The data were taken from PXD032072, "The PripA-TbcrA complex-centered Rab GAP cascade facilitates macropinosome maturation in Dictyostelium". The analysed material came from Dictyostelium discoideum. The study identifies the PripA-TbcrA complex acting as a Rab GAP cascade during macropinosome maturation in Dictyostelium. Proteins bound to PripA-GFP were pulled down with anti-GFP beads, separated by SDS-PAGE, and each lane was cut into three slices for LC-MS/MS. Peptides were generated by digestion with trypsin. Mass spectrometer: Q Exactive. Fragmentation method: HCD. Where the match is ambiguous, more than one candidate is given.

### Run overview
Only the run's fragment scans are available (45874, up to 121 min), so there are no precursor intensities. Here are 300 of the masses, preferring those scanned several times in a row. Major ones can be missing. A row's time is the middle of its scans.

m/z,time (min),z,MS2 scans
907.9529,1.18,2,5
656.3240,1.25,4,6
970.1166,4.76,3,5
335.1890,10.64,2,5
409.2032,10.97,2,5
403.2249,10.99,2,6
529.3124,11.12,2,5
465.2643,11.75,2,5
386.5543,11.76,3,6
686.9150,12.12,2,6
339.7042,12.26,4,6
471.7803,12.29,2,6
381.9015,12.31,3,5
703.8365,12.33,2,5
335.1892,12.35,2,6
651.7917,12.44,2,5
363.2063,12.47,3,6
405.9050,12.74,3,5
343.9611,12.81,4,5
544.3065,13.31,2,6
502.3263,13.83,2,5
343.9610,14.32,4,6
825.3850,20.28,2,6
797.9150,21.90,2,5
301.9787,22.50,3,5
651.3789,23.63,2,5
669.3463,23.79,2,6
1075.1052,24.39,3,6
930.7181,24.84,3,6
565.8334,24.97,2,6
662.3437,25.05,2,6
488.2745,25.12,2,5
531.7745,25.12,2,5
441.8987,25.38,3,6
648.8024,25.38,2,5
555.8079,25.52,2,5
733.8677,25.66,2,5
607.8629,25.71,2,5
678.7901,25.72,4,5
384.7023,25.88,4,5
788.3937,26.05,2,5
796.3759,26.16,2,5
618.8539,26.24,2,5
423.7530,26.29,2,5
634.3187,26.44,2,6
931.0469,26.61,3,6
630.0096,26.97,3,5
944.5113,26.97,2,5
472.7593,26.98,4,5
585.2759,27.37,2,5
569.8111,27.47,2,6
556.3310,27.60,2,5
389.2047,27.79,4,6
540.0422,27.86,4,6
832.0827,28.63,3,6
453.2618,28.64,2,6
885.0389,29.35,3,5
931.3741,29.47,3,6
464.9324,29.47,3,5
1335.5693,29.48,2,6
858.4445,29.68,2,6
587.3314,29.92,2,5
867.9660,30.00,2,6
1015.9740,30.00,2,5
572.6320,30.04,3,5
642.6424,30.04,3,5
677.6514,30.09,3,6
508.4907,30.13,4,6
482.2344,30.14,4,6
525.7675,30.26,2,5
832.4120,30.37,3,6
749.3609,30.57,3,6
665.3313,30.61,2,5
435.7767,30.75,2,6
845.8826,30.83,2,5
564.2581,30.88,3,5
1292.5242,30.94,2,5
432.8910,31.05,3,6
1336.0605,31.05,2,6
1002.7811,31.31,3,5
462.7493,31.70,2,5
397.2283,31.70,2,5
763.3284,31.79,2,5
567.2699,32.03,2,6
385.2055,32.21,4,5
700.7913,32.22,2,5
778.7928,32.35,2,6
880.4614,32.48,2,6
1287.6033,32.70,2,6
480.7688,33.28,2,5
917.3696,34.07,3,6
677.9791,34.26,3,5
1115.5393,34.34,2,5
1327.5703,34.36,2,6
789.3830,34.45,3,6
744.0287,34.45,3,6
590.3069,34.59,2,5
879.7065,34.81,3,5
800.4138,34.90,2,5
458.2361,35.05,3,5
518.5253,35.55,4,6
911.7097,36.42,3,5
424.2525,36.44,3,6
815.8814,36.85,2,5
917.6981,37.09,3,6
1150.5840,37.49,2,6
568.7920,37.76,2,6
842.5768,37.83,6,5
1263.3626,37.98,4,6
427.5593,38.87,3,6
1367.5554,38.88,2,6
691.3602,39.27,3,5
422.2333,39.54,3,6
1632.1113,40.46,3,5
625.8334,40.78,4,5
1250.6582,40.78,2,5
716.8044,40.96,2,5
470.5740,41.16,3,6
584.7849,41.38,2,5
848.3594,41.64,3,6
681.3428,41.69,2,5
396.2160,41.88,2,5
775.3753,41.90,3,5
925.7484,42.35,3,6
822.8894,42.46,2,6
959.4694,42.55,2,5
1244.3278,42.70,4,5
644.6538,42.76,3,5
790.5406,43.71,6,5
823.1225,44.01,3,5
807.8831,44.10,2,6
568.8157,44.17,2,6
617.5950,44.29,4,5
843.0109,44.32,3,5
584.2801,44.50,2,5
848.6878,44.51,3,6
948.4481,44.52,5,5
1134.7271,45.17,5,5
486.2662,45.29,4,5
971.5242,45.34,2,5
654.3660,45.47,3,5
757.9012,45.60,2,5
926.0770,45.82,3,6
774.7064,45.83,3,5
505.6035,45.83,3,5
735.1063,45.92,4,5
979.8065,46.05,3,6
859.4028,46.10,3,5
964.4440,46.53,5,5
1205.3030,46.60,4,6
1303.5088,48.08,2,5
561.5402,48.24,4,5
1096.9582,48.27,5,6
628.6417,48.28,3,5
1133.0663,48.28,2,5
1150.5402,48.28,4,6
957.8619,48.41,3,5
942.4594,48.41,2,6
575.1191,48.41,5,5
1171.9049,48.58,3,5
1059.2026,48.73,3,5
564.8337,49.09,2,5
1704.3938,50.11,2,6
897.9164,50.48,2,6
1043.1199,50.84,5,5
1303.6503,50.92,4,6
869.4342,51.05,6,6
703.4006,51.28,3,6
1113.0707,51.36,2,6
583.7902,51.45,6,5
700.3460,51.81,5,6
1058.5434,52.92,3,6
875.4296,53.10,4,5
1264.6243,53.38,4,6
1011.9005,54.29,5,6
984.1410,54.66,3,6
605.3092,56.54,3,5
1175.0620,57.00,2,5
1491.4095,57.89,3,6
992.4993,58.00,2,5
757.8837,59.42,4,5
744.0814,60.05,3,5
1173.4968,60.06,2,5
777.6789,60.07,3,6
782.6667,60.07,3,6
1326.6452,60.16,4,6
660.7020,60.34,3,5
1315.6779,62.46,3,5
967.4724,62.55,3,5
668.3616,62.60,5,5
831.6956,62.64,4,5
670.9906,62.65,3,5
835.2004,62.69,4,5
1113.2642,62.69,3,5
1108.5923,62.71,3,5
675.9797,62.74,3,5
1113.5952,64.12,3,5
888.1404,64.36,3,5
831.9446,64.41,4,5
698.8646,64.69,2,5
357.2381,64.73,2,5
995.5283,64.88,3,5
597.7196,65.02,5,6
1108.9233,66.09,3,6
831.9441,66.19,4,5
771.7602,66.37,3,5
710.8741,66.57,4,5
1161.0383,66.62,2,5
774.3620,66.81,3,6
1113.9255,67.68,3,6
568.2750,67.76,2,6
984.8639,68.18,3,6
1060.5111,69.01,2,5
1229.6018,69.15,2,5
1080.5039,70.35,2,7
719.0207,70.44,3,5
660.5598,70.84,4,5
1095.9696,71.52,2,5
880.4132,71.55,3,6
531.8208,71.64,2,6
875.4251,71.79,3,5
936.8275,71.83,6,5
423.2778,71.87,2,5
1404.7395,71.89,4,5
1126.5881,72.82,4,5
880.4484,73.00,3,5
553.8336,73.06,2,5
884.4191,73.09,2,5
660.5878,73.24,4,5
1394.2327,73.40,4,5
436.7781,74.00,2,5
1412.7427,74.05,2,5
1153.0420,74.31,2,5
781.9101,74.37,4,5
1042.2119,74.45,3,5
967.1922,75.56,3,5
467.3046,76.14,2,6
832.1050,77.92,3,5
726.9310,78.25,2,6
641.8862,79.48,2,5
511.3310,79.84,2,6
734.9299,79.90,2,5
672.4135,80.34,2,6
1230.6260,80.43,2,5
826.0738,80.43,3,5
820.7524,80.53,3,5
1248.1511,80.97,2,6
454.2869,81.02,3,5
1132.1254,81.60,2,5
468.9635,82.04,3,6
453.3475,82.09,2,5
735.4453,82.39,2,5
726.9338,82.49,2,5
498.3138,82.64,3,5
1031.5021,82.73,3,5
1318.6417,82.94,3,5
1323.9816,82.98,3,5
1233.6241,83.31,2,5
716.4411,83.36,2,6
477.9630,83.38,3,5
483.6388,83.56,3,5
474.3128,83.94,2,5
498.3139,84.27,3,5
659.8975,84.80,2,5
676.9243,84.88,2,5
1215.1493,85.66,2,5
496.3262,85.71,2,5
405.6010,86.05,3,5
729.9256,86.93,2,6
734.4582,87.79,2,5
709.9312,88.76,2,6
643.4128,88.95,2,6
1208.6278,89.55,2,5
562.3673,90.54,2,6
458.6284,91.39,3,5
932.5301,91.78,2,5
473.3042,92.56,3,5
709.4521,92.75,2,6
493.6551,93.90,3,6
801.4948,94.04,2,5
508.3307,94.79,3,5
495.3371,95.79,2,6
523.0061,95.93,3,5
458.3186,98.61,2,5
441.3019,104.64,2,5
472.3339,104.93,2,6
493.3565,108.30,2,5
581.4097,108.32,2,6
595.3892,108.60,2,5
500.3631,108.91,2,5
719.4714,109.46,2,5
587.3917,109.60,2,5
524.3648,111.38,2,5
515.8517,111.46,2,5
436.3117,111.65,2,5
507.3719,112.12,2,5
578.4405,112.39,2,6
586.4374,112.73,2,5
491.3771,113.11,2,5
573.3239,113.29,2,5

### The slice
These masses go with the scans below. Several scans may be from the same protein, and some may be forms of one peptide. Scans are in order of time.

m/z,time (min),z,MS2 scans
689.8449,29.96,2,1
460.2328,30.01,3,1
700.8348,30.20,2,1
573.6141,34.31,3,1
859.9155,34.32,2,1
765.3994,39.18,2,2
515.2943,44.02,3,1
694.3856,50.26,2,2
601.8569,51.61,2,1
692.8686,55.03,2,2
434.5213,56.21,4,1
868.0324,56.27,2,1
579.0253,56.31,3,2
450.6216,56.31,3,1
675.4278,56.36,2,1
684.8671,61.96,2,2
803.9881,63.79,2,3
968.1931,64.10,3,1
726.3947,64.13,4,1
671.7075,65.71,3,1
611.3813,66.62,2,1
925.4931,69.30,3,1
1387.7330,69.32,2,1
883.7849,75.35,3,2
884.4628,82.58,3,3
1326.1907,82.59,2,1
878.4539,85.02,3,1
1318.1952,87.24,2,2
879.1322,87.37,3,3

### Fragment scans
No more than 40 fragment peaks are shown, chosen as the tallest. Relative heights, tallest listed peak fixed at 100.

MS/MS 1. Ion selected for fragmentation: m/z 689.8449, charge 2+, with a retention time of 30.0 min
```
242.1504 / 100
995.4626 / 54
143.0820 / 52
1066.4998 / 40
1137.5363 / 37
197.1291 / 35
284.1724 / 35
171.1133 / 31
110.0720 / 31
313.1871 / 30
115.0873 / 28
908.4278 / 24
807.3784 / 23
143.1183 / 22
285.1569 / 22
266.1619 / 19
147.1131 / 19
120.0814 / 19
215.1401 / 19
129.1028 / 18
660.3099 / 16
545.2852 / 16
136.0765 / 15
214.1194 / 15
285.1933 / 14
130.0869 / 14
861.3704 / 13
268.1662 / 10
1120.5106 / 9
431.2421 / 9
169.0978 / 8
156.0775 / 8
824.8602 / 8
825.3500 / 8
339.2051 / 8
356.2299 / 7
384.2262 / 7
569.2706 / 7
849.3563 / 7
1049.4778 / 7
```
Ions assigned:
147.1131,y(1)
284.1724,y(2)
431.2421,y(3)
545.2852,y(4)
660.3099,y(5)
807.3784,y(6)
908.4278,y(7)
995.4626,y(8)
1066.4998,y(9)
1137.5363,y(10)
569.2706,y(10)^2
143.0820,b(2)
242.1504,b(3)
313.1871,b(4)
384.2262,b(5)
129.1028,y(1)-18
130.0869,y(1)-17
266.1619,y(2)-18
1049.4778,y(9)-17
1120.5106,y(10)-17
115.0873,a(2)
285.1933,a(4)
356.2299,a(5)
143.1183,internal AV-28
171.1133,internal AV
110.0720,imm. H
120.0814,imm. F
Candidate peptides:
  AAVAASTFDNFHK	0.99
Protein: Major vault protein beta (mvpB, P54659)

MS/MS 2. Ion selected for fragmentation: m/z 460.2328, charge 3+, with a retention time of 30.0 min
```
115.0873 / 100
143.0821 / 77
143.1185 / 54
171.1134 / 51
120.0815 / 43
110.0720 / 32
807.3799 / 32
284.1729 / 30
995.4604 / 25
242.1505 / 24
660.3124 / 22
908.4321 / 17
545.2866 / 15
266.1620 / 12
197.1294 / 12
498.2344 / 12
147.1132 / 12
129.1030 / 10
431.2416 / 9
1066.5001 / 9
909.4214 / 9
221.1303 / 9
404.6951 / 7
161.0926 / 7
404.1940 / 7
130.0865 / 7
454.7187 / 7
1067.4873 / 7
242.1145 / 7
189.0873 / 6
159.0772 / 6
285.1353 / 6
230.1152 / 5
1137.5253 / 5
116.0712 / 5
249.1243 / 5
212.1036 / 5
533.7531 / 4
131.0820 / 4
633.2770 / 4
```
Same neutral mass as scan 1, at another charge and at about the same time. Recurring here: scan 1's y(2), y(3), y(4), y(5), y(6), y(7), y(8) and y(9).
Ions assigned:
147.1132,y(1)
284.1729,y(2)
431.2416,y(3)
545.2866,y(4)
660.3124,y(5)
807.3799,y(6)
404.1940,y(6)^2
908.4321,y(7)
454.7187,y(7)^2
995.4604,y(8)
498.2344,y(8)^2
1066.5001,y(9)
533.7531,y(9)^2
143.0821,b(2)
242.1505,b(3)
129.1030,y(1)-18
130.0865,y(1)-17
266.1620,y(2)-18
115.0873,a(2)
131.0820,internal AS-28
143.1185,internal AV-28
159.0772,internal AS
161.0926,internal ST-28
171.1134,internal AV
189.0873,internal ST
212.1036,internal AAS-18
221.1303,internal TF-28
230.1152,internal AAS
249.1243,internal TF
285.1353,internal FH
110.0720,imm. H
120.0815,imm. F
Candidate peptides:
  AAVAASTFDNFHK	0.99
Protein: Major vault protein beta (mvpB, P54659)

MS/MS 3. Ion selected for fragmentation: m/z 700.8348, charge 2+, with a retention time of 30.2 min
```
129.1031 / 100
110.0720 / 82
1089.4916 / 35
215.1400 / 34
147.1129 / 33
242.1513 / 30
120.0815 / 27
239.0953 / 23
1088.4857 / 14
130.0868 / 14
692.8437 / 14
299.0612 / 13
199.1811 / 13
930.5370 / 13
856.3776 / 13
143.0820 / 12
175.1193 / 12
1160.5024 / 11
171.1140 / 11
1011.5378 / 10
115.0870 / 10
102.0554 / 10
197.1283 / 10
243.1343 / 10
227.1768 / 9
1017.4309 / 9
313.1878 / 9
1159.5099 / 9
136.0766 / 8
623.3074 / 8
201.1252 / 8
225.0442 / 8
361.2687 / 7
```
Compared with scan 2, the neutral mass is about 21.98 Da heavier. Recurring here: scan 2's b(2), b(3) and y(1). Moved by the same mass: scan 2's y(8) to 1017.4309, y(9) to 1088.4857.
Ions assigned:
147.1129,y(1)
1017.4309,y(8)
1088.4857,y(9)
1159.5099,y(10)
143.0820,b(2)
242.1513,b(3)
313.1878,b(4)
856.3776,b(9)
129.1031,y(1)-18
130.0868,y(1)-17
115.0870,a(2)
171.1140,internal AV
110.0720,imm. H
120.0815,imm. F
Candidate peptides:
  AAVAASTFDNFHK with a sodium ion in place of a proton (+21.982 Da); the site is not settled	0.90
Protein: Major vault protein beta (mvpB, P54659)

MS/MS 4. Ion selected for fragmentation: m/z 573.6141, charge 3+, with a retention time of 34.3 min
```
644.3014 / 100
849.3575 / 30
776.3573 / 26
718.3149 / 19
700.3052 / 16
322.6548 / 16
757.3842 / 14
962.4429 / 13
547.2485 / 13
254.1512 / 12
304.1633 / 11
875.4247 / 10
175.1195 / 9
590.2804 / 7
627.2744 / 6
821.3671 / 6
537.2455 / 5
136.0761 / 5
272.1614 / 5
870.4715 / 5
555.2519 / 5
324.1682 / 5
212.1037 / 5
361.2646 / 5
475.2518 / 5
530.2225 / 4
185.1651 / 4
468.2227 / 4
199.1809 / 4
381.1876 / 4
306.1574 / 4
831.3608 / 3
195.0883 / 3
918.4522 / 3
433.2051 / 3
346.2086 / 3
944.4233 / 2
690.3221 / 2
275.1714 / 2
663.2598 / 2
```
Ions assigned:
175.1195,y(1)
304.1633,y(2)
433.2051,y(3)
547.2485,y(4)
644.3014,y(5)
322.6548,y(5)^2
757.3842,y(6)
870.4715,y(7)
324.1682,b(3)
381.1876,b(4)
468.2227,b(5)
555.2519,b(6)
718.3149,b(7)
849.3575,b(8)
962.4429,b(9)
530.2225,y(4)-17
627.2744,y(5)-17
306.1574,b(3)-18
537.2455,b(6)-18
700.3052,b(7)-18
944.4233,b(9)-18
690.3221,a(7)
821.3671,a(8)
195.0883,internal HG
212.1037,internal PN
136.0761,imm. Y
Candidate peptides:
  SVHGSSYMLLPNEER	0.99
Protein: Major vault protein beta (mvpB, P54659)

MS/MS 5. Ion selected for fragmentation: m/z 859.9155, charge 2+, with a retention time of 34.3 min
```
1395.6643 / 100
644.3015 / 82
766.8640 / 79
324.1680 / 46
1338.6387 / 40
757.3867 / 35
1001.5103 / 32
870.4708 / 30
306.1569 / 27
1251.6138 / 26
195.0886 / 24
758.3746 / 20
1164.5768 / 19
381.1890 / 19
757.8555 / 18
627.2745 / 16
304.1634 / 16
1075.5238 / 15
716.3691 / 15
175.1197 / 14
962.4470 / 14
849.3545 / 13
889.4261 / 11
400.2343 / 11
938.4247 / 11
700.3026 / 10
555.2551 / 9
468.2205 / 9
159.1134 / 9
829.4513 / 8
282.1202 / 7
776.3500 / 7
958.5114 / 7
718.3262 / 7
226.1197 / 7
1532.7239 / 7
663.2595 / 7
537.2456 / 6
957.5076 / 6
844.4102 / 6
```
Same neutral mass as scan 4, at another charge and at about the same time. Recurring here: scan 4's b(7), b(8), b(9), y(1), y(2), y(5), y(6) and y(7).
Ions assigned:
175.1197,y(1)
304.1634,y(2)
644.3015,y(5)
757.3867,y(6)
870.4708,y(7)
1001.5103,y(8)
1164.5768,y(9)
1251.6138,y(10)
1338.6387,y(11)
1395.6643,y(12)
1532.7239,y(13)
766.8640,y(13)^2
324.1680,b(3)
381.1890,b(4)
468.2205,b(5)
555.2551,b(6)
718.3262,b(7)
849.3545,b(8)
962.4470,b(9)
1075.5238,b(10)
627.2745,y(5)-17
757.8555,y(13)-18^2
306.1569,b(3)-18
537.2456,b(6)-18
700.3026,b(7)-18
159.1134,a(2)
195.0886,internal HG
282.1202,internal HGS
Candidate peptides:
  SVHGSSYMLLPNEER	0.99
Protein: Major vault protein beta (mvpB, P54659)

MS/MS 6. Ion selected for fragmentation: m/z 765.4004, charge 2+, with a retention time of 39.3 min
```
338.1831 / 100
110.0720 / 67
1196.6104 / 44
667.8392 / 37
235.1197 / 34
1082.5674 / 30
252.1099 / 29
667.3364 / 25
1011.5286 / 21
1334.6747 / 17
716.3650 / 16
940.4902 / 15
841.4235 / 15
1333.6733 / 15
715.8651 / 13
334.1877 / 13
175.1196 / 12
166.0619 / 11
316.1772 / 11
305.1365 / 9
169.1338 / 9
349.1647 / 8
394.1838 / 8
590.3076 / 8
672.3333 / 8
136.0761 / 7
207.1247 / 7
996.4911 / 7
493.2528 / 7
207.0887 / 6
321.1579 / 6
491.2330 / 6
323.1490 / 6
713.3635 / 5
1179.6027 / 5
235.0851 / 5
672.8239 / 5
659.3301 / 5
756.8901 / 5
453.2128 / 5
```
Ions assigned:
175.1196,y(1)
338.1831,y(2)
453.2128,y(3)
713.3635,y(5)
841.4235,y(6)
940.4902,y(7)
1011.5286,y(8)
1082.5674,y(9)
1196.6104,y(10)
1333.6733,y(11)
667.3364,y(11)^2
715.8651,y(12)^2
334.1877,b(3)
590.3076,b(6)
321.1579,y(2)-17
316.1772,b(3)-18
169.1338,a(2)
756.8901,p-17^2
207.1247,internal PH-28
235.1197,internal PH
252.1099,internal HN
323.1490,internal HNA
349.1647,internal PHN
394.1838,internal HNAA
110.0720,imm. H
136.0761,imm. Y
667.8392,y(11)^2 M+1
716.3650,y(12)^2 M+1
1334.6747,y(11) M+1
Candidate peptides:
  VPHNAAVQIFDYR	0.99
Protein: Major vault protein beta (mvpB, P54659)

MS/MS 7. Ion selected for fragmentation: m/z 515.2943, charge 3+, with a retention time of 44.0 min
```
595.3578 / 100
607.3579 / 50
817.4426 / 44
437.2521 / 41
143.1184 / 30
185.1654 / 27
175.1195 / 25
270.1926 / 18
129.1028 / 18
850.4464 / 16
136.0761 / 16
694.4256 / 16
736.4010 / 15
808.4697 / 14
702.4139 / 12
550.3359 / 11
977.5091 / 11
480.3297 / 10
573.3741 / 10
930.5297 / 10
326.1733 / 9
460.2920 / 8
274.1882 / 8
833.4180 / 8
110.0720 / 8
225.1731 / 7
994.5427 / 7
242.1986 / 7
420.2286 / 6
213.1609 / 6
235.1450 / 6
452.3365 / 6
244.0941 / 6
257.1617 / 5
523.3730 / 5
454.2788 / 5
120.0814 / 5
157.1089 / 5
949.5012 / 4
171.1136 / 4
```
Ions assigned:
175.1195,y(1)
274.1882,y(2)
437.2521,y(3)
550.3359,y(4)
607.3579,y(5)
736.4010,y(6)
850.4464,y(7)
270.1926,b(2)
480.3297,b(4)
595.3578,b(5)
694.4256,b(6)
808.4697,b(7)
994.5427,b(9)
157.1089,y(1)-18
257.1617,y(2)-17
420.2286,y(3)-17
833.4180,y(7)-17
977.5091,b(9)-17
242.1986,a(2)
452.3365,a(4)
143.1184,internal GI-28
171.1136,internal GI
244.0941,internal NE
326.1733,internal PLD
136.0761,imm. Y
Candidate peptides:
  RIPLDVNEGIYVR	0.99
Protein: Major vault protein beta (mvpB, P54659)
Apparently also in the isolation window: VLDELTLAR, 2+, precursor 515.30. Ions: b(2) 213.1609, y(4) 460.2920, y(5) 573.3741, y(6) 702.4139, y(7) 817.4426, y(8) 930.5297

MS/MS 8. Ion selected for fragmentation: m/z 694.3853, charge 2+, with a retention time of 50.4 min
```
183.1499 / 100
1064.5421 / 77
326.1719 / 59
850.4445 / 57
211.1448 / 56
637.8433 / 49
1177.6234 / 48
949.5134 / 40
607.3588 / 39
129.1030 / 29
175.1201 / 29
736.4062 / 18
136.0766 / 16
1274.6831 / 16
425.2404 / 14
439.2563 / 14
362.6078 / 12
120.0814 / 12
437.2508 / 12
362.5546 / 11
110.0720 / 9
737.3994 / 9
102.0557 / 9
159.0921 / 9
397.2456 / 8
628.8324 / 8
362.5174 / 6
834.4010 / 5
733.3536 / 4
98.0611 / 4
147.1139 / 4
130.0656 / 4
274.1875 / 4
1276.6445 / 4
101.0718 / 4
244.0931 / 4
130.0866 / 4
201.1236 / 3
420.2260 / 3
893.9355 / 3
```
Relative to scan 7, the neutral mass is about 156.11 Da lighter. The peaks in common include that scan's y(1), y(2), y(3), y(5), y(6) and y(7). Shifted by that mass: scan 7's b(5) to 439.2563 (b(4) here).
Ions assigned:
175.1201,y(1)
274.1875,y(2)
437.2508,y(3)
607.3588,y(5)
736.4062,y(6)
850.4445,y(7)
949.5134,y(8)
1064.5421,y(9)
1177.6234,y(10)
1274.6831,y(11)
637.8433,y(11)^2
211.1448,b(2)
439.2563,b(4)
420.2260,y(3)-17
628.8324,y(11)-18^2
183.1499,a(2)
244.0931,internal NE
326.1719,internal PLD
425.2404,internal PLDV
102.0557,imm. E
136.0766,imm. Y
Candidate peptides:
  IPLDVNEGIYVR	0.99
Protein: Major vault protein beta (mvpB, P54659)

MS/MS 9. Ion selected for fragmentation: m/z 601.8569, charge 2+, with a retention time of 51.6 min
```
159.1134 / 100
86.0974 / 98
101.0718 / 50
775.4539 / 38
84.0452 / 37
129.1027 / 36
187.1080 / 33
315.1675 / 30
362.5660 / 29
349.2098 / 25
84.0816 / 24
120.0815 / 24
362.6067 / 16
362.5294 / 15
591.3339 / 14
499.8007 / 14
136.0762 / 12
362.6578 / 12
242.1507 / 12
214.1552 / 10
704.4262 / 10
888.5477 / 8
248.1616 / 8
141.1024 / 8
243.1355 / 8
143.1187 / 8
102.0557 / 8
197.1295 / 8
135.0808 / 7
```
Ions assigned:
248.1616,y(2)
349.2098,y(3)
591.3339,y(5)
704.4262,y(6)
775.4539,y(7)
888.5477,y(8)
187.1080,b(2)
315.1675,b(3)
129.1027,y(1)-18
499.8007,y(9)-18^2
159.1134,a(2)
214.1552,internal QL-28
242.1507,internal QL
243.1355,internal IE
84.0452,imm. E-18
84.0816,imm. K-17
86.0974,imm. L/I
101.0718,imm. Q
102.0557,imm. E
Candidate peptides:
  SVQLAIEITTK	0.99
Protein: Major vault protein beta (mvpB, P54659) (or a close relative)

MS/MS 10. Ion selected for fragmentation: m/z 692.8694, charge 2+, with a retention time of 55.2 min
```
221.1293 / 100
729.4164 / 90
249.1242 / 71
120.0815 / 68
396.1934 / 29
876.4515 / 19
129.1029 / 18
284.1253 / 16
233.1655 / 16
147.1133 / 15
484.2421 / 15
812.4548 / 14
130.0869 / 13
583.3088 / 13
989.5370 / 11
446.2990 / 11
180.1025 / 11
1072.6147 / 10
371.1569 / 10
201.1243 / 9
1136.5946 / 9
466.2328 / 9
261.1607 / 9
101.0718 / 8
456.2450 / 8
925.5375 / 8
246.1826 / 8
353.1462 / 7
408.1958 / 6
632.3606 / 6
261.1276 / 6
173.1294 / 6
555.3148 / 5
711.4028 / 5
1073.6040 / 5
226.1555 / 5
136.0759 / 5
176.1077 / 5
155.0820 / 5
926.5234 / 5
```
Ions assigned:
147.1133,y(1)
246.1826,y(2)
446.2990,y(4)
632.3606,y(6)
729.4164,y(7)
876.4515,y(8)
989.5370,y(9)
249.1242,b(2)
396.1934,b(3)
129.1029,y(1)-18
130.0869,y(1)-17
711.4028,y(7)-18
812.4548,y(8)-64
925.5375,y(9)-64
1072.6147,y(10)-64
221.1293,a(2)
155.0820,internal PG
173.1294,internal SL-28
201.1243,internal SL
233.1655,internal FL-28
261.1276,internal LM[+15.9949]
261.1607,internal FL
284.1253,internal PGE
371.1569,internal PGES
408.1958,internal FLM[+15.9949]
484.2421,internal PGESL
583.3088,internal PGESLV
120.0815,imm. F
Candidate peptides:
  TFFLM[+15.9949]PGESLVK	0.99
Protein: Major vault protein beta (mvpB, P54659)

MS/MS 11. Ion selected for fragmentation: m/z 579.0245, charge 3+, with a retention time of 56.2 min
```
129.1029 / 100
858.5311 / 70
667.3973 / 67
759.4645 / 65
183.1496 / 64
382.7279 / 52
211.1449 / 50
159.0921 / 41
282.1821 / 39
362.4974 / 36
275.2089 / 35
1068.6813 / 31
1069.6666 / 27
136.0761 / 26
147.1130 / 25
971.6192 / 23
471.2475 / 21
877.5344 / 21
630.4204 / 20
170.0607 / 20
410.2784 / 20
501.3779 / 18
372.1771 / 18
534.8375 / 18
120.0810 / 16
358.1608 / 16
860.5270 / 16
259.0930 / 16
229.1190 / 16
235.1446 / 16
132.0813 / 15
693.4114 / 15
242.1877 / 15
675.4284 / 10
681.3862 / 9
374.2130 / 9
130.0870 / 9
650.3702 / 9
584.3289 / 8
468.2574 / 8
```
Ions assigned:
147.1130,y(1)
275.2089,y(2)
501.3779,y(4)
630.4204,y(5)
759.4645,y(6)
858.5311,y(7)
971.6192,y(8)
1068.6813,y(9)
534.8375,y(9)^2
675.4284,y(12)^2
667.3973,b(6)
382.7279,b(7)^2
877.5344,b(8)
129.1029,y(1)-18
130.0870,y(1)-17
650.3702,b(6)-17
374.2130,b(7)-17^2
183.1496,internal PL-28
211.1449,internal PL
229.1190,internal VE
242.1877,internal LK
259.0930,internal EE
282.1821,internal PLA
358.1608,internal VEE
372.1771,internal EEL
410.2784,internal AKPL
471.2475,internal IVEE
681.3862,internal PIVEEL
159.0921,imm. W
Candidate peptides:
  WAKPLAPIVEELLKK	0.99
Protein: Major vault protein beta (mvpB, P54659)

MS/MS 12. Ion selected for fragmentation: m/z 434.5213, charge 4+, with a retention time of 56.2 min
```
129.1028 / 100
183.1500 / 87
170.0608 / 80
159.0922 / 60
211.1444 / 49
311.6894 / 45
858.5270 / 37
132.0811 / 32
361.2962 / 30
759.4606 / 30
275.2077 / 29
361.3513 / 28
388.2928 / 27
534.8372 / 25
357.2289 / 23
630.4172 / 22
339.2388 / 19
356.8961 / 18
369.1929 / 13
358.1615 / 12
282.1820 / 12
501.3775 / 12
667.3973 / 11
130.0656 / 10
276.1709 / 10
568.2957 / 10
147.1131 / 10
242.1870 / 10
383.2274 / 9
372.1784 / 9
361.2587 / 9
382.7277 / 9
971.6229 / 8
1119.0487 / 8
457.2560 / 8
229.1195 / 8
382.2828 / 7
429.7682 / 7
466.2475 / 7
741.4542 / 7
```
The same neutral mass as scan 11, at another charge and at about the same time. Shared peaks include scan 11's y(1), y(2), y(4), y(5), y(6), y(7), y(8) and y(9)^2.
Ions assigned:
147.1131,y(1)
275.2077,y(2)
388.2928,y(3)
501.3775,y(4)
630.4172,y(5)
759.4606,y(6)
858.5270,y(7)
429.7682,y(7)^2
971.6229,y(8)
534.8372,y(9)^2
356.8961,y(9)^3
667.3973,b(6)
382.7277,b(7)^2
129.1028,y(1)-18
741.4542,y(6)-18
369.1929,b(3)-17
466.2475,b(4)-17
282.1820,internal PLA
339.2388,internal KPL
358.1615,internal VEE
372.1784,internal EEL
568.2957,internal PIVEE
159.0922,imm. W
357.2289,y(9)^3 M+1
Candidate peptides:
  WAKPLAPIVEELLKK	0.99
Protein: Major vault protein beta (mvpB, P54659)

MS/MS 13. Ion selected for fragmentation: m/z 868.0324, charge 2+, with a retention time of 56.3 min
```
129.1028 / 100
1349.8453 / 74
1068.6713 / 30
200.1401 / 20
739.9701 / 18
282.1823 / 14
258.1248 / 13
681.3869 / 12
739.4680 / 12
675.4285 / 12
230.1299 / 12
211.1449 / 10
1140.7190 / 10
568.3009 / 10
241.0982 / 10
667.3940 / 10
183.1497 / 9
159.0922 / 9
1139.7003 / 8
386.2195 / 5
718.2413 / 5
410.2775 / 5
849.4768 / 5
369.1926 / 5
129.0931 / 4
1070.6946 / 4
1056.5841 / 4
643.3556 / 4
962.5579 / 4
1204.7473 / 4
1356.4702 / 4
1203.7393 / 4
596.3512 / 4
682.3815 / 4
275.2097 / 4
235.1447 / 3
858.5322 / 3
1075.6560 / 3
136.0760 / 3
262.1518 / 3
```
Same neutral mass as scan 11, in a different charge state and at about the same time. The peaks in common include that scan's b(6), y(2), y(7), y(9) and y(12)^2.
Ions assigned:
275.2097,y(2)
858.5322,y(7)
1068.6713,y(9)
1139.7003,y(10)
1349.8453,y(12)
675.4285,y(12)^2
739.4680,y(13)^2
258.1248,b(2)
386.2195,b(3)
596.3512,b(5)
667.3940,b(6)
129.1028,y(1)-18
369.1926,b(3)-17
230.1299,a(2)
183.1497,internal PL-28
200.1401,internal AK
211.1449,internal PL
282.1823,internal PLA
410.2775,internal AKPL
568.3009,internal PIVEE
681.3869,internal PIVEEL
159.0922,imm. W
739.9701,y(13)^2 M+1
Candidate peptides:
  WAKPLAPIVEELLKK	0.90
Protein: Major vault protein beta (mvpB, P54659)

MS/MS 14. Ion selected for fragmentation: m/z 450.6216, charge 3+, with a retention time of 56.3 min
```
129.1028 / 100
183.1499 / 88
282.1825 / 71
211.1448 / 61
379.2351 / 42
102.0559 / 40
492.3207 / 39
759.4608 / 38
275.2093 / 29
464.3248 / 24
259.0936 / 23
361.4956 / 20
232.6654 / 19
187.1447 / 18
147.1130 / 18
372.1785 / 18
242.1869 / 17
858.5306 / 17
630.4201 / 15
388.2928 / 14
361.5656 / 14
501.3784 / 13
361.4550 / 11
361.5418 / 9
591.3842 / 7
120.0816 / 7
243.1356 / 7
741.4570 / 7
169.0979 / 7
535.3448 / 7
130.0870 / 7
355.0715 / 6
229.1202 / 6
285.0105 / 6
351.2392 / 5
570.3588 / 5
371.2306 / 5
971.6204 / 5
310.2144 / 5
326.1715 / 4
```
Relative to scan 13, the neutral mass is about 385.21 Da lighter. The peaks in common include that scan's y(2) and y(7). Shifted by that mass: scan 13's b(5) to 211.1448 (b(2) here), b(6) to 282.1825 (b(3) here).
Ions assigned:
147.1130,y(1)
275.2093,y(2)
388.2928,y(3)
501.3784,y(4)
630.4201,y(5)
759.4608,y(6)
858.5306,y(7)
971.6204,y(8)
570.3588,y(10)^2
211.1448,b(2)
282.1825,b(3)
379.2351,b(4)
492.3207,b(5)
591.3842,b(6)
129.1028,y(1)-18
130.0870,y(1)-17
741.4570,y(6)-18
371.2306,y(6)-18^2
183.1499,a(2)
351.2392,a(4)
464.3248,a(5)
169.0979,internal AP
229.1202,internal VE
242.1869,internal LK
243.1356,internal EL
259.0936,internal EE
310.2144,internal PIV
372.1785,internal EEL
102.0559,imm. E
Candidate peptides:
  PLAPIVEELLKK	0.99
Protein: Major vault protein beta (mvpB, P54659)

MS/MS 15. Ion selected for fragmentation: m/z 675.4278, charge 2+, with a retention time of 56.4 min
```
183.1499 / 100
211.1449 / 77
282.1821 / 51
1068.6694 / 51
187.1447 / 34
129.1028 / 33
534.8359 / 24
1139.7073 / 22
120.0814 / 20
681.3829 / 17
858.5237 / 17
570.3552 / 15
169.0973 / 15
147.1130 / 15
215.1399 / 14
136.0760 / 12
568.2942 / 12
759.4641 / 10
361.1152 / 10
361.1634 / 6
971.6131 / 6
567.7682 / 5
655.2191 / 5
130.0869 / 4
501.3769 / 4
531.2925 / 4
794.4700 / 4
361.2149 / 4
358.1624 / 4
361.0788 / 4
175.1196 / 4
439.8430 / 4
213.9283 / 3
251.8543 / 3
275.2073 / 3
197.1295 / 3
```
The same neutral mass as scan 14, in a different charge state and at about the same time. Shared peaks include that scan's b(3), y(1), y(2), y(4), y(6), y(7), y(8) and y(10)^2.
Ions assigned:
147.1130,y(1)
275.2073,y(2)
501.3769,y(4)
759.4641,y(6)
858.5237,y(7)
971.6131,y(8)
1068.6694,y(9)
534.8359,y(9)^2
1139.7073,y(10)
570.3552,y(10)^2
211.1449,b(2)
282.1821,b(3)
129.1028,y(1)-18
130.0869,y(1)-17
183.1499,a(2)
169.0973,internal AP
358.1624,internal VEE
681.3829,internal PIVEEL
Candidate peptides:
  PLAPIVEELLKK	0.99
Protein: Major vault protein beta (mvpB, P54659)

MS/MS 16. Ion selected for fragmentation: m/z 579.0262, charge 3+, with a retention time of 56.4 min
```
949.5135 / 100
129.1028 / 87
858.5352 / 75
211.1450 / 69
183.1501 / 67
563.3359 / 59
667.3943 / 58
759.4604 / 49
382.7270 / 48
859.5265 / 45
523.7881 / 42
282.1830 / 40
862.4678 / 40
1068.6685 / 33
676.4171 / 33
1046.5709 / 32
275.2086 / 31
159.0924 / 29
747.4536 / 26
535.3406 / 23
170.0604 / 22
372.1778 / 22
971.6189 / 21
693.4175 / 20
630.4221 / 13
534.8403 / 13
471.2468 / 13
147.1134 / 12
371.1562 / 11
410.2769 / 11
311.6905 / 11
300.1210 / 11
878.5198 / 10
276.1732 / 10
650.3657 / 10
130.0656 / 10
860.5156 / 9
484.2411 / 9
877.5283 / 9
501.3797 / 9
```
The same neutral mass as scan 12, at another charge and at about the same time. Shared peaks include scan 12's y(1), y(2), y(4), y(5), y(6), y(7), y(8) and y(9)^2.
Ions assigned:
147.1134,y(1)
275.2086,y(2)
501.3797,y(4)
630.4221,y(5)
759.4604,y(6)
858.5352,y(7)
971.6189,y(8)
1068.6685,y(9)
534.8403,y(9)^2
667.3943,b(6)
382.7270,b(7)^2
877.5283,b(8)
129.1028,y(1)-18
650.3657,b(6)-17
859.5265,b(8)-18
860.5156,b(8)-17
282.1830,internal PLA
372.1778,internal EEL
410.2769,internal AKPL
471.2468,internal IVEE
159.0924,imm. W
Candidate peptides:
  WAKPLAPIVEELLKK	0.99
Protein: Major vault protein beta (mvpB, P54659)

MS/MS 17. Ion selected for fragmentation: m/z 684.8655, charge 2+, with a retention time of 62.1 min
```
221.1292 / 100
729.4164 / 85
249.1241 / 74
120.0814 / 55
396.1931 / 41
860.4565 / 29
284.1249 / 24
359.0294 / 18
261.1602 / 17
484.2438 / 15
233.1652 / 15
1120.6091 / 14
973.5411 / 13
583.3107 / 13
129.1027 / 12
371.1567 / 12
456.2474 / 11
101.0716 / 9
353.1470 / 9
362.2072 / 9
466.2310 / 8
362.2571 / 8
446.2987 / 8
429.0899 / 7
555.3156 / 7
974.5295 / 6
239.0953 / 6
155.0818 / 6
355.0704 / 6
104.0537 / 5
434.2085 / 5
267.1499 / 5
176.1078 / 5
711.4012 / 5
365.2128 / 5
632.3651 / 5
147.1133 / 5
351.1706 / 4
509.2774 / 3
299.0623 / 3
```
Compared with scan 10, the neutral mass is about 16.01 Da lighter. The peaks in common include scan 10's b(2), b(3), y(1), y(4), y(6) and y(7). Shifted by that mass: scan 10's y(8) to 860.4565, y(9) to 973.5411.
Ions assigned:
147.1133,y(1)
446.2987,y(4)
632.3651,y(6)
729.4164,y(7)
365.2128,y(7)^2
860.4565,y(8)
973.5411,y(9)
1120.6091,y(10)
249.1241,b(2)
396.1931,b(3)
509.2774,b(4)
129.1027,y(1)-18
711.4012,y(7)-18
221.1292,a(2)
155.0818,internal PG
233.1652,internal FL-28
261.1602,internal FL
284.1249,internal PGE
371.1567,internal PGES
484.2438,internal PGESL
583.3107,internal PGESLV
104.0537,imm. M
120.0814,imm. F
Candidate peptides:
  TFFLMPGESLVK	0.90
Protein: Major vault protein beta (mvpB, P54659)

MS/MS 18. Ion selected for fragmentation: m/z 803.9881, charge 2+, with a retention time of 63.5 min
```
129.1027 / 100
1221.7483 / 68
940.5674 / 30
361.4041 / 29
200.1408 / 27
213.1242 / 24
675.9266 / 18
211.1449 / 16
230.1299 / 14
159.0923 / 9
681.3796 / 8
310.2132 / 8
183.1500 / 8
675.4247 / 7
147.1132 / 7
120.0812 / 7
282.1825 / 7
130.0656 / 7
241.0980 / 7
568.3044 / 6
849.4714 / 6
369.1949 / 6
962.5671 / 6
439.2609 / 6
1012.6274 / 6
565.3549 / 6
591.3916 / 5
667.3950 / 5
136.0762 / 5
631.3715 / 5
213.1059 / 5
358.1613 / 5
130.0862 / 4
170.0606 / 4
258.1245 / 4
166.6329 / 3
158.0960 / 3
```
Compared with scan 13, the neutral mass is about 128.09 Da lighter. The peaks in common include scan 13's b(2) and b(6). Moved by the same mass, divided by the ion's charge: that scan's y(9) to 940.5674 (y(8) here), y(12) to 1221.7483 (y(11) here), y(13)^2 to 675.4247 (y(12)^2 here).
Ions assigned:
147.1132,y(1)
631.3715,y(5)
940.5674,y(8)
1221.7483,y(11)
675.4247,y(12)^2
258.1245,b(2)
667.3950,b(6)
129.1027,y(1)-18
130.0862,y(1)-17
369.1949,b(3)-17
230.1299,a(2)
282.1825,internal PLA
310.2132,internal PIV
358.1613,internal VEE
591.3916,internal PLAPIV
681.3796,internal PIVEEL
159.0923,imm. W
Candidate peptides:
  WAKPLAPIVEELLK	0.90
Protein: Major vault protein beta (mvpB, P54659)

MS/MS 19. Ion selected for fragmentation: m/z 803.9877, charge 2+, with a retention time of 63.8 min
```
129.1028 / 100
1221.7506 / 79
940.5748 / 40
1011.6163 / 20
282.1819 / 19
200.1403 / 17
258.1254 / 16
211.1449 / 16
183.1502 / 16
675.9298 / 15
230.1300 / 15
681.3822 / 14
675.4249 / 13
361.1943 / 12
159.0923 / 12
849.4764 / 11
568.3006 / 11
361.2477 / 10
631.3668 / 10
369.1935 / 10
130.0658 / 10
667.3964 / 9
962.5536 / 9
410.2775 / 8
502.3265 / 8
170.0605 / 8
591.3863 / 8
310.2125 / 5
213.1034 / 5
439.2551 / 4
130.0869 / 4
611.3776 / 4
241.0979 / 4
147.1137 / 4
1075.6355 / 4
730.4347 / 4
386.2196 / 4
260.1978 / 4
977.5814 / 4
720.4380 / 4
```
Same precursor as scan 18 and at about the same time. Shared peaks include that scan's b(2), b(6), y(1), y(5), y(8), y(11) and y(12)^2.
Ions assigned:
147.1137,y(1)
260.1978,y(2)
502.3265,y(4)
631.3668,y(5)
730.4347,y(6)
940.5748,y(8)
1011.6163,y(9)
1221.7506,y(11)
611.3776,y(11)^2
675.4249,y(12)^2
258.1254,b(2)
386.2196,b(3)
667.3964,b(6)
129.1028,y(1)-18
130.0869,y(1)-17
369.1935,b(3)-17
230.1300,a(2)
183.1502,internal PL-28
200.1403,internal AK
211.1449,internal PL
282.1819,internal PLA
310.2125,internal PIV
410.2775,internal AKPL
439.2551,internal PIVE
568.3006,internal PIVEE
591.3863,internal PLAPIV
681.3822,internal PIVEEL
159.0923,imm. W
675.9298,y(12)^2 M+1
Candidate peptides:
  WAKPLAPIVEELLK	0.99
Protein: Major vault protein beta (mvpB, P54659)

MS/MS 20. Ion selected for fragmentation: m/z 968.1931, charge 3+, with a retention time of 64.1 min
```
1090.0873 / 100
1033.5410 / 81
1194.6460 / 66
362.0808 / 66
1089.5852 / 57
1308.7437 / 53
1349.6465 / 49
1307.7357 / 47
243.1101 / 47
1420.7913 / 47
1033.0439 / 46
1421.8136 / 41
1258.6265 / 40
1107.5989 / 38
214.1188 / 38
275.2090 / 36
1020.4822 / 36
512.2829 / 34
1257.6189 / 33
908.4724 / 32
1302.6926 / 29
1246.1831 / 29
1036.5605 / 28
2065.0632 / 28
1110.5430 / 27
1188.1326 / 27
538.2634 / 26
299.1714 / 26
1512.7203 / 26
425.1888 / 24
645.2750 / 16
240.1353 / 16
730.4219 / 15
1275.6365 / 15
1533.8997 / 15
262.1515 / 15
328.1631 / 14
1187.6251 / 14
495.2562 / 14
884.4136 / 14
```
Ions assigned:
275.2090,y(2)
908.4724,y(7)
1036.5605,y(8)
1107.5989,y(9)
1194.6460,y(10)
1307.7357,y(11)
1420.7913,y(12)
1533.8997,y(13)
2065.0632,y(18)
1033.0439,y(18)^2
1089.5852,y(19)^2
1302.6926,y(23)^2
299.1714,b(3)
512.2829,b(5)
1187.6251,y(21)-17^2
495.2562,b(5)-17
328.1631,internal NVN
1033.5410,y(18)^2 M+1
1090.0873,y(19)^2 M+1
1188.1326,y(21)-17^2 M+1
1308.7437,y(11) M+1
Candidate peptides:
  GIQNVNVLSEDEALLLSAKEEFVEKK	0.90
Protein: Major vault protein beta (mvpB, P54659)

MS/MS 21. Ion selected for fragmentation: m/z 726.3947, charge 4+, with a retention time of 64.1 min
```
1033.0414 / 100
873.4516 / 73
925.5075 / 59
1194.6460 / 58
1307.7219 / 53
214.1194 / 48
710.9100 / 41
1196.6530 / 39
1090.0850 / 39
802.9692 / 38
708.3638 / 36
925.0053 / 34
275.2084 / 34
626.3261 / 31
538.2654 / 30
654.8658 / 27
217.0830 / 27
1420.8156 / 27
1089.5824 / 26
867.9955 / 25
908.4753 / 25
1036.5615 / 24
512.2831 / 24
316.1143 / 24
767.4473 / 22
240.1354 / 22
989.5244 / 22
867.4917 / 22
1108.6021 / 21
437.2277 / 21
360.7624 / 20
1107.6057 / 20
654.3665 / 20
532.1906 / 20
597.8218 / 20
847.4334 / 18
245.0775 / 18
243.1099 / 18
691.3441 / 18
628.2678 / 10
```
The same neutral mass as scan 20, at another charge and at about the same time. Shared peaks include that scan's y(7), y(8), y(9), y(10), y(11), y(12), y(18)^2 and y(19)^2.
Ions assigned:
275.2084,y(2)
908.4753,y(7)
1036.5615,y(8)
1107.6057,y(9)
1194.6460,y(10)
597.8218,y(10)^2
1307.7219,y(11)
654.3665,y(11)^2
1420.8156,y(12)
710.9100,y(12)^2
767.4473,y(13)^2
802.9692,y(14)^2
867.4917,y(15)^2
925.0053,y(16)^2
989.5244,y(17)^2
1033.0414,y(18)^2
1089.5824,y(19)^2
512.2831,b(5)
626.3261,b(6)
925.5075,b(9)
708.3638,b(7)-17
214.1194,internal NV
217.0830,internal SE
243.1099,internal QN
245.0775,internal ED
316.1143,internal DEA
654.8658,y(11)^2 M+1
867.9955,y(15)^2 M+1
1090.0850,y(19)^2 M+1
1108.6021,y(9) M+1
Candidate peptides:
  GIQNVNVLSEDEALLLSAKEEFVEKK	0.99
Protein: Major vault protein beta (mvpB, P54659)

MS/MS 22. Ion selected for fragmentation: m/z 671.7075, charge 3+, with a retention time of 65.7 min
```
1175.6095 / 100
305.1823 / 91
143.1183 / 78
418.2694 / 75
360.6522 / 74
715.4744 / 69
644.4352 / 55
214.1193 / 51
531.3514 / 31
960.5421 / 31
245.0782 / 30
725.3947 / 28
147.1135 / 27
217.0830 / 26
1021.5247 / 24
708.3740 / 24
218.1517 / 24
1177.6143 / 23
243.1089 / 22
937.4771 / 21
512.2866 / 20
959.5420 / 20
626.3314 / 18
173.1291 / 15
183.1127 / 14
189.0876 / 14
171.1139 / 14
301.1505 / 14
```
Against scan 21, the neutral mass is about 889.45 Da lighter. Recurring here: scan 21's b(5) and b(6). Moved by the same mass: that scan's y(8) to 147.1135 (y(1) here), y(9) to 218.1517 (y(2) here), y(11) to 418.2694 (y(4) here).
Ions assigned:
147.1135,y(1)
218.1517,y(2)
305.1823,y(3)
418.2694,y(4)
531.3514,y(5)
644.4352,y(6)
715.4744,y(7)
959.5420,y(9)
1175.6095,y(11)
171.1139,b(2)
512.2866,b(5)
626.3314,b(6)
725.3947,b(7)
708.3740,b(7)-17
143.1183,a(2)
189.0876,internal SE-28
214.1193,internal NV
217.0830,internal SE
243.1089,internal QN
245.0782,internal ED
Candidate peptides:
  GIQNVNVLSEDEALLLSAK	0.99
Protein: Major vault protein beta (mvpB, P54659)

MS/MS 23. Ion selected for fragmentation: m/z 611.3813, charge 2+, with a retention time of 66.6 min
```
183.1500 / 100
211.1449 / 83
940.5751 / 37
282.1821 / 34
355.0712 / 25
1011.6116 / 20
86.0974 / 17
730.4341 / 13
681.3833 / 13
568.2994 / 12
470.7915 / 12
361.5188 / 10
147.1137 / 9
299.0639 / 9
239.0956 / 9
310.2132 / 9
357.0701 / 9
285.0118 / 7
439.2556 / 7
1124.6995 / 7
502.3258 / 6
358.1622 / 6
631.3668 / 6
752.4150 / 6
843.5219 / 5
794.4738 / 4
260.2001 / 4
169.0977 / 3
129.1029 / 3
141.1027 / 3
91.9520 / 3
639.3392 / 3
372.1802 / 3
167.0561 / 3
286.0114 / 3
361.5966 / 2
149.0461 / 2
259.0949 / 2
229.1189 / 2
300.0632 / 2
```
Compared with scan 15, this peptide measures about 128.09 Da lighter. Recurring here: that scan's b(2), b(3) and y(1). Moved by the same mass, divided by the ion's charge: scan 15's y(6) to 631.3668 (y(5) here), y(7) to 730.4341 (y(6) here), y(8) to 843.5219 (y(7) here), y(9) to 940.5751 (y(8) here), y(9)^2 to 470.7915 (y(8)^2 here).
Ions assigned:
147.1137,y(1)
260.2001,y(2)
502.3258,y(4)
631.3668,y(5)
730.4341,y(6)
843.5219,y(7)
940.5751,y(8)
470.7915,y(8)^2
1011.6116,y(9)
1124.6995,y(10)
211.1449,b(2)
282.1821,b(3)
129.1029,y(1)-18
183.1500,a(2)
141.1027,internal AP-28
169.0977,internal AP
229.1189,internal VE
259.0949,internal EE
310.2132,internal PIV
358.1622,internal VEE
372.1802,internal EEL
439.2556,internal PIVE
568.2994,internal PIVEE
681.3833,internal PIVEEL
86.0974,imm. L/I
Candidate peptides:
  PLAPIVEELLK	0.99
Protein: Major vault protein beta (mvpB, P54659)

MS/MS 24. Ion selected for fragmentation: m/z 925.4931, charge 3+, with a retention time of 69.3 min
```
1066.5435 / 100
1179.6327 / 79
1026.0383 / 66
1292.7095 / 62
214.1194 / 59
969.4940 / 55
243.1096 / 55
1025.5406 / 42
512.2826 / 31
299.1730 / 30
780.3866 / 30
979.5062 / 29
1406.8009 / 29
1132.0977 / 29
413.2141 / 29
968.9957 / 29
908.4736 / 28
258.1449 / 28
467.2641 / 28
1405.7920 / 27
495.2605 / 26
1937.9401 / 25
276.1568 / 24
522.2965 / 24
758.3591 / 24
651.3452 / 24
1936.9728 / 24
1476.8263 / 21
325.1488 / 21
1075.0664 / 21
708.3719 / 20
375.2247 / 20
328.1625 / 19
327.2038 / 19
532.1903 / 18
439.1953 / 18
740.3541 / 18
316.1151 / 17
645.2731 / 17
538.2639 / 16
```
Relative to scan 21, this peptide measures about 128.09 Da lighter. Shared peaks include scan 21's b(5). Shifted by that mass: that scan's y(7) to 780.3866 (y(6) here), y(8) to 908.4736 (y(7) here), y(9) to 979.5062 (y(8) here), y(10) to 1066.5435 (y(9) here), y(11) to 1179.6327 (y(10) here).
Ions assigned:
276.1568,y(2)
375.2247,y(3)
522.2965,y(4)
651.3452,y(5)
780.3866,y(6)
908.4736,y(7)
979.5062,y(8)
1066.5435,y(9)
1179.6327,y(10)
1292.7095,y(11)
1405.7920,y(12)
1476.8263,y(13)
1936.9728,y(17)
968.9957,y(17)^2
1025.5406,y(18)^2
1075.0664,y(19)^2
1132.0977,y(20)^2
299.1730,b(3)
413.2141,b(4)
512.2826,b(5)
258.1449,y(2)-18
495.2605,b(5)-17
708.3719,b(7)-17
214.1194,internal NV
243.1096,internal QN
316.1151,internal DEA
327.2038,internal NVL
328.1625,internal NVN
969.4940,y(17)^2 M+1
1026.0383,y(18)^2 M+1
1406.8009,y(12) M+1
Candidate peptides:
  GIQNVNVLSEDEALLLSAKEEFVEK	0.99
Protein: Major vault protein beta (mvpB, P54659)

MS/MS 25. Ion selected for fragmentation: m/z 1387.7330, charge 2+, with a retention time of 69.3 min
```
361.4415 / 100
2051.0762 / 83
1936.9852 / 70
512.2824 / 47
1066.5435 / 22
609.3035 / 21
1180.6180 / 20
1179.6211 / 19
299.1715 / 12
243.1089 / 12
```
Same neutral mass as scan 24, in a different charge state and at about the same time. The peaks in common include that scan's b(3), b(5), y(9), y(10) and y(17).
Ions assigned:
1066.5435,y(9)
1179.6211,y(10)
1936.9852,y(17)
299.1715,b(3)
512.2824,b(5)
609.3035,b(6)-17
243.1089,internal QN
1180.6180,y(10) M+1
Candidate peptides:
  GIQNVNVLSEDEALLLSAKEEFVEK	0.60
Protein: Major vault protein beta (mvpB, P54659), if the peptide is right

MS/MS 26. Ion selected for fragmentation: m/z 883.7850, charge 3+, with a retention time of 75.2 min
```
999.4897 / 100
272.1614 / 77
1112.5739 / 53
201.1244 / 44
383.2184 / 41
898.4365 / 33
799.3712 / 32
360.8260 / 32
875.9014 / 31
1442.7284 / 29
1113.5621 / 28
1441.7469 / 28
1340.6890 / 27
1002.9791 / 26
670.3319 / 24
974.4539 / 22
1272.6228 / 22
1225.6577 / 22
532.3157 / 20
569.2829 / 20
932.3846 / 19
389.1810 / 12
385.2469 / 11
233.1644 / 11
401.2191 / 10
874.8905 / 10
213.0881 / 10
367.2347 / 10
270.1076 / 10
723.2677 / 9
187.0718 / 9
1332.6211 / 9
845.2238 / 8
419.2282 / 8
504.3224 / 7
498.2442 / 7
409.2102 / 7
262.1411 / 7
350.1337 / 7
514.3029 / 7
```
Ions assigned:
383.2184,y(3)
498.2442,y(4)
569.2829,y(5)
670.3319,y(6)
799.3712,y(7)
898.4365,y(8)
999.4897,y(9)
1112.5739,y(10)
1225.6577,y(11)
1340.6890,y(12)
1441.7469,y(13)
974.4539,y(17)^2
1002.9791,y(18)^2
201.1244,b(2)
272.1614,b(3)
385.2469,b(4)
532.3157,b(5)
367.2347,b(4)-18
514.3029,b(5)-18
504.3224,a(5)
187.0718,internal AD
213.0881,internal PD
270.1076,internal GPD
723.2677,internal PDFM[+15.9949]TD
Candidate peptides:
  SLALFLGPDFM[+15.9949]TDLITVETADHAR	0.99
Protein: Major vault protein beta (mvpB, P54659)

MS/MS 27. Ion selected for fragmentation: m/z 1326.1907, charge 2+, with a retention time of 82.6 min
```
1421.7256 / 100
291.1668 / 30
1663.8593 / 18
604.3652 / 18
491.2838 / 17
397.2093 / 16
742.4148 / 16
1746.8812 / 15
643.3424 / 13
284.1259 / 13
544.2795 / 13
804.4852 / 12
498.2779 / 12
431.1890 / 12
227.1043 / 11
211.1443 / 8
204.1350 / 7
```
Ions assigned:
204.1350,y(2)
291.1668,y(3)
491.2838,y(5)
604.3652,y(6)
804.4852,y(8)
1421.7256,y(13)
1663.8593,y(15)
742.4148,b(7)
1746.8812,y(16)-64
227.1043,internal PE
284.1259,internal GPE
397.2093,internal GPEL
Candidate peptides:
  VVFGPELVM[+15.9949]LEPDEEFTVLSLSGK	0.90
Protein: Major vault protein beta (mvpB, P54659)

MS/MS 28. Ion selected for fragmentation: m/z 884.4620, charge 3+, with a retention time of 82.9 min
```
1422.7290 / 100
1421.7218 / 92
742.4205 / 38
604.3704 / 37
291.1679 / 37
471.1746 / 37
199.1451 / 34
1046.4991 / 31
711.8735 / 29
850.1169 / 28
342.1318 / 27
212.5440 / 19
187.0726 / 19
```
Same neutral mass as scan 27, at another charge and at about the same time. Recurring here: that scan's b(7), y(3), y(6) and y(13).
Ions assigned:
291.1679,y(3)
604.3704,y(6)
1421.7218,y(13)
199.1451,b(2)
742.4205,b(7)
342.1318,internal EPD
471.1746,internal EPDE
1422.7290,y(13) M+1
Candidate peptides:
  VVFGPELVM[+15.9949]LEPDEEFTVLSLSGK	0.60
Protein: Major vault protein beta (mvpB, P54659), if the peptide is right

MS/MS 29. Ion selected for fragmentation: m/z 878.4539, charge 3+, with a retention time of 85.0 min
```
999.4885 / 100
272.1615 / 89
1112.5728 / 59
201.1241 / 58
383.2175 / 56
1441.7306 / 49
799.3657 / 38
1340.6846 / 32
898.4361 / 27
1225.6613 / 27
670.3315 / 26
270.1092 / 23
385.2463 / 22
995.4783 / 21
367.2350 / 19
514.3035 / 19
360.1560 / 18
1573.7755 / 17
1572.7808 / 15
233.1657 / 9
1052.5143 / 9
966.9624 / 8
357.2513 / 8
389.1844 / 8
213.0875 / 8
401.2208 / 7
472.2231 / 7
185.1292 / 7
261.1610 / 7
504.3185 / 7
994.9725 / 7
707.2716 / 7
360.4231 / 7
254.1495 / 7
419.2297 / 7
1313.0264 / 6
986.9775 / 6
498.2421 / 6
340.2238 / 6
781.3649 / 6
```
Against scan 26, the neutral mass is about 15.99 Da lighter. The peaks in common include that scan's y(6), y(7), y(8), y(9), y(10), y(11), y(12) and y(13). Shifted by that mass, divided by the ion's charge: scan 26's y(18)^2 to 994.9725.
Ions assigned:
383.2175,y(3)
498.2421,y(4)
670.3315,y(6)
799.3657,y(7)
898.4361,y(8)
999.4885,y(9)
1112.5728,y(10)
1225.6613,y(11)
1340.6846,y(12)
1441.7306,y(13)
1572.7808,y(14)
994.9725,y(18)^2
201.1241,b(2)
272.1615,b(3)
385.2463,b(4)
781.3649,y(7)-18
254.1495,b(3)-18
367.2350,b(4)-18
514.3035,b(5)-18
357.2513,a(4)
185.1292,internal LA
213.0875,internal PD
233.1657,internal LF-28
261.1610,internal LF
270.1092,internal GPD
360.1560,internal PDF
707.2716,internal PDFMTD
1573.7755,y(14) M+1
Candidate peptides:
  SLALFLGPDFMTDLITVETADHAR	0.99
Protein: Major vault protein beta (mvpB, P54659)

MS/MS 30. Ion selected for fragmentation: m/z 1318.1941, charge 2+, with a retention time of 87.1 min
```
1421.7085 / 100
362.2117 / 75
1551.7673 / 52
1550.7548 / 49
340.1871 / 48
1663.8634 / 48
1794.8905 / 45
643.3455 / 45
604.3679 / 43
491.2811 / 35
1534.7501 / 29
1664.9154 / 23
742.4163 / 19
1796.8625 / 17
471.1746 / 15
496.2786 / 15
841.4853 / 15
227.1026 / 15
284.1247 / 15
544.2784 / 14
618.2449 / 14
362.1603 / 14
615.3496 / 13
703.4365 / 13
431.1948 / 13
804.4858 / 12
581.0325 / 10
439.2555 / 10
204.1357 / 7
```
Relative to scan 27, this peptide measures about 15.99 Da lighter. The peaks in common include scan 27's b(7), y(2), y(5), y(6), y(8), y(13) and y(15).
Ions assigned:
204.1357,y(2)
491.2811,y(5)
604.3679,y(6)
703.4365,y(7)
804.4858,y(8)
1421.7085,y(13)
1550.7548,y(14)
1663.8634,y(15)
1794.8905,y(16)
742.4163,b(7)
841.4853,b(8)
227.1026,internal PE
284.1247,internal GPE
340.1871,internal PEL
431.1948,internal FGPE
439.2555,internal PELV
471.1746,internal EPDE
618.2449,internal PDEEF
1551.7673,y(14) M+1
Candidate peptides:
  VVFGPELVMLEPDEEFTVLSLSGK	0.90
Protein: Major vault protein beta (mvpB, P54659)

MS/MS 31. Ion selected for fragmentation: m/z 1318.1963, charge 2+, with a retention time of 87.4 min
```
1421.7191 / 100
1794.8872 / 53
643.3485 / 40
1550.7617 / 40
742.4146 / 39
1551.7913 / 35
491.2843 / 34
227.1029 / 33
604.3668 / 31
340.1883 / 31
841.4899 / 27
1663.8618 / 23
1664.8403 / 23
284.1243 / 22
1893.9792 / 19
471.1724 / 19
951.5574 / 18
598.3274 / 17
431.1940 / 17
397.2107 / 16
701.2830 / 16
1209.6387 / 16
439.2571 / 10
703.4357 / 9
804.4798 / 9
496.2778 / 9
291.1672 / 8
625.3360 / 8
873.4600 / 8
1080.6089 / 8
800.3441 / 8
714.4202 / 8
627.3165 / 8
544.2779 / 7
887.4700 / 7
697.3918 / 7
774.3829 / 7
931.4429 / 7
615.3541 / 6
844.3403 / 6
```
Same precursor as scan 30 and at about the same time. The peaks in common include that scan's y(5), y(6), y(7), y(8), y(13), y(14), y(15) and y(16).
Ions assigned:
291.1672,y(3)
491.2843,y(5)
604.3668,y(6)
703.4357,y(7)
804.4798,y(8)
951.5574,y(9)
1209.6387,y(11)
1421.7191,y(13)
1550.7617,y(14)
1663.8618,y(15)
1794.8872,y(16)
742.4146,b(7)
841.4899,b(8)
714.4202,a(7)
227.1029,internal PE
284.1243,internal GPE
340.1883,internal PEL
397.2107,internal GPEL
431.1940,internal FGPE
439.2571,internal PELV
471.1724,internal EPDE
Candidate peptides:
  VVFGPELVMLEPDEEFTVLSLSGK	0.99
Protein: Major vault protein beta (mvpB, P54659)

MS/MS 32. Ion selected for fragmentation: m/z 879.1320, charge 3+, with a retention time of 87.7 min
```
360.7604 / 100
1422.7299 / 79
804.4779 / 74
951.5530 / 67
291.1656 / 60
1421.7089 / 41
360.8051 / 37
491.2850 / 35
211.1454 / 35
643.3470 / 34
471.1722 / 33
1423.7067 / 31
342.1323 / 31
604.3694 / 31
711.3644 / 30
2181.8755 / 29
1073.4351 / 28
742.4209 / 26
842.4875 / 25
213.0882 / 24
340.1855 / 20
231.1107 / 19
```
The same neutral mass as scan 30, in a different charge state. The peaks in common include that scan's b(7), y(5), y(6), y(8) and y(13).
Ions assigned:
291.1656,y(3)
491.2850,y(5)
604.3694,y(6)
804.4779,y(8)
951.5530,y(9)
1421.7089,y(13)
711.3644,y(13)^2
742.4209,b(7)
213.0882,internal PD
340.1855,internal PEL
342.1323,internal EPD
471.1722,internal EPDE
Candidate peptides:
  VVFGPELVMLEPDEEFTVLSLSGK	0.90
Protein: Major vault protein beta (mvpB, P54659)

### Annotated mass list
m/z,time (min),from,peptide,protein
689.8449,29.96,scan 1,AAVAASTFDNFHK,mvpB
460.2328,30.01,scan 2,AAVAASTFDNFHK,mvpB
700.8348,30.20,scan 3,AAVAASTFDNFHK with a sodium ion in place of a proton (+21.982 Da) (unlocalised),mvpB
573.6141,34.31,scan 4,SVHGSSYMLLPNEER,mvpB
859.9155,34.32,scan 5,SVHGSSYMLLPNEER,mvpB
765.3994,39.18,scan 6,VPHNAAVQIFDYR,mvpB
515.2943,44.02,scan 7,RIPLDVNEGIYVR,mvpB
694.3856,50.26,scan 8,IPLDVNEGIYVR,mvpB
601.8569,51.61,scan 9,SVQLAIEITTK,mvpB (or a close relative)
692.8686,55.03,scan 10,TFFLM[+15.9949]PGESLVK,mvpB
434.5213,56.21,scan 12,WAKPLAPIVEELLKK,mvpB
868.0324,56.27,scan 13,WAKPLAPIVEELLKK,mvpB
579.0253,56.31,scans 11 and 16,WAKPLAPIVEELLKK,mvpB
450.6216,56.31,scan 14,PLAPIVEELLKK,mvpB
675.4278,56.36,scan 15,PLAPIVEELLKK,mvpB
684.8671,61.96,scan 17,TFFLMPGESLVK,mvpB
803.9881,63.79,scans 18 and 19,WAKPLAPIVEELLK,mvpB
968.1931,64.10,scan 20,GIQNVNVLSEDEALLLSAKEEFVEKK,mvpB
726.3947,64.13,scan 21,GIQNVNVLSEDEALLLSAKEEFVEKK,mvpB
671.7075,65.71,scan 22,GIQNVNVLSEDEALLLSAK,mvpB
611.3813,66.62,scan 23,PLAPIVEELLK,mvpB
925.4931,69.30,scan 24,GIQNVNVLSEDEALLLSAKEEFVEK,mvpB
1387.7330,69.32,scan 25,GIQNVNVLSEDEALLLSAKEEFVEK (uncertain),"mvpB, if the peptide is right"
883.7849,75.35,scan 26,SLALFLGPDFM[+15.9949]TDLITVETADHAR,mvpB
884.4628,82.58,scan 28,VVFGPELVM[+15.9949]LEPDEEFTVLSLSGK (uncertain),"mvpB, if the peptide is right"
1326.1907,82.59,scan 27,VVFGPELVM[+15.9949]LEPDEEFTVLSLSGK,mvpB
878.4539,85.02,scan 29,SLALFLGPDFMTDLITVETADHAR,mvpB
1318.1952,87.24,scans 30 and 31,VVFGPELVMLEPDEEFTVLSLSGK,mvpB
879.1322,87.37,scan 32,VVFGPELVMLEPDEEFTVLSLSGK,mvpB

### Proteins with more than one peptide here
- Scans 1, 2, 3, 4, 5, 6, 7, 8, 9, 10, 11, 12, 13, 14, 15, 16, 17, 18, 19, 20, 21, 22, 23, 24, 26, 27, 29, 30, 31 and 32: 16 peptides of Major vault protein beta (mvpB, P54659). These scans cover residues 316-353, 388-400, 409-438, 463-475, 481-504, 514-537, 578-590 and 643-653 of its 846 residues. 1 of the peptides could also come from a close relative. Scans 25 and 28 may belong here too.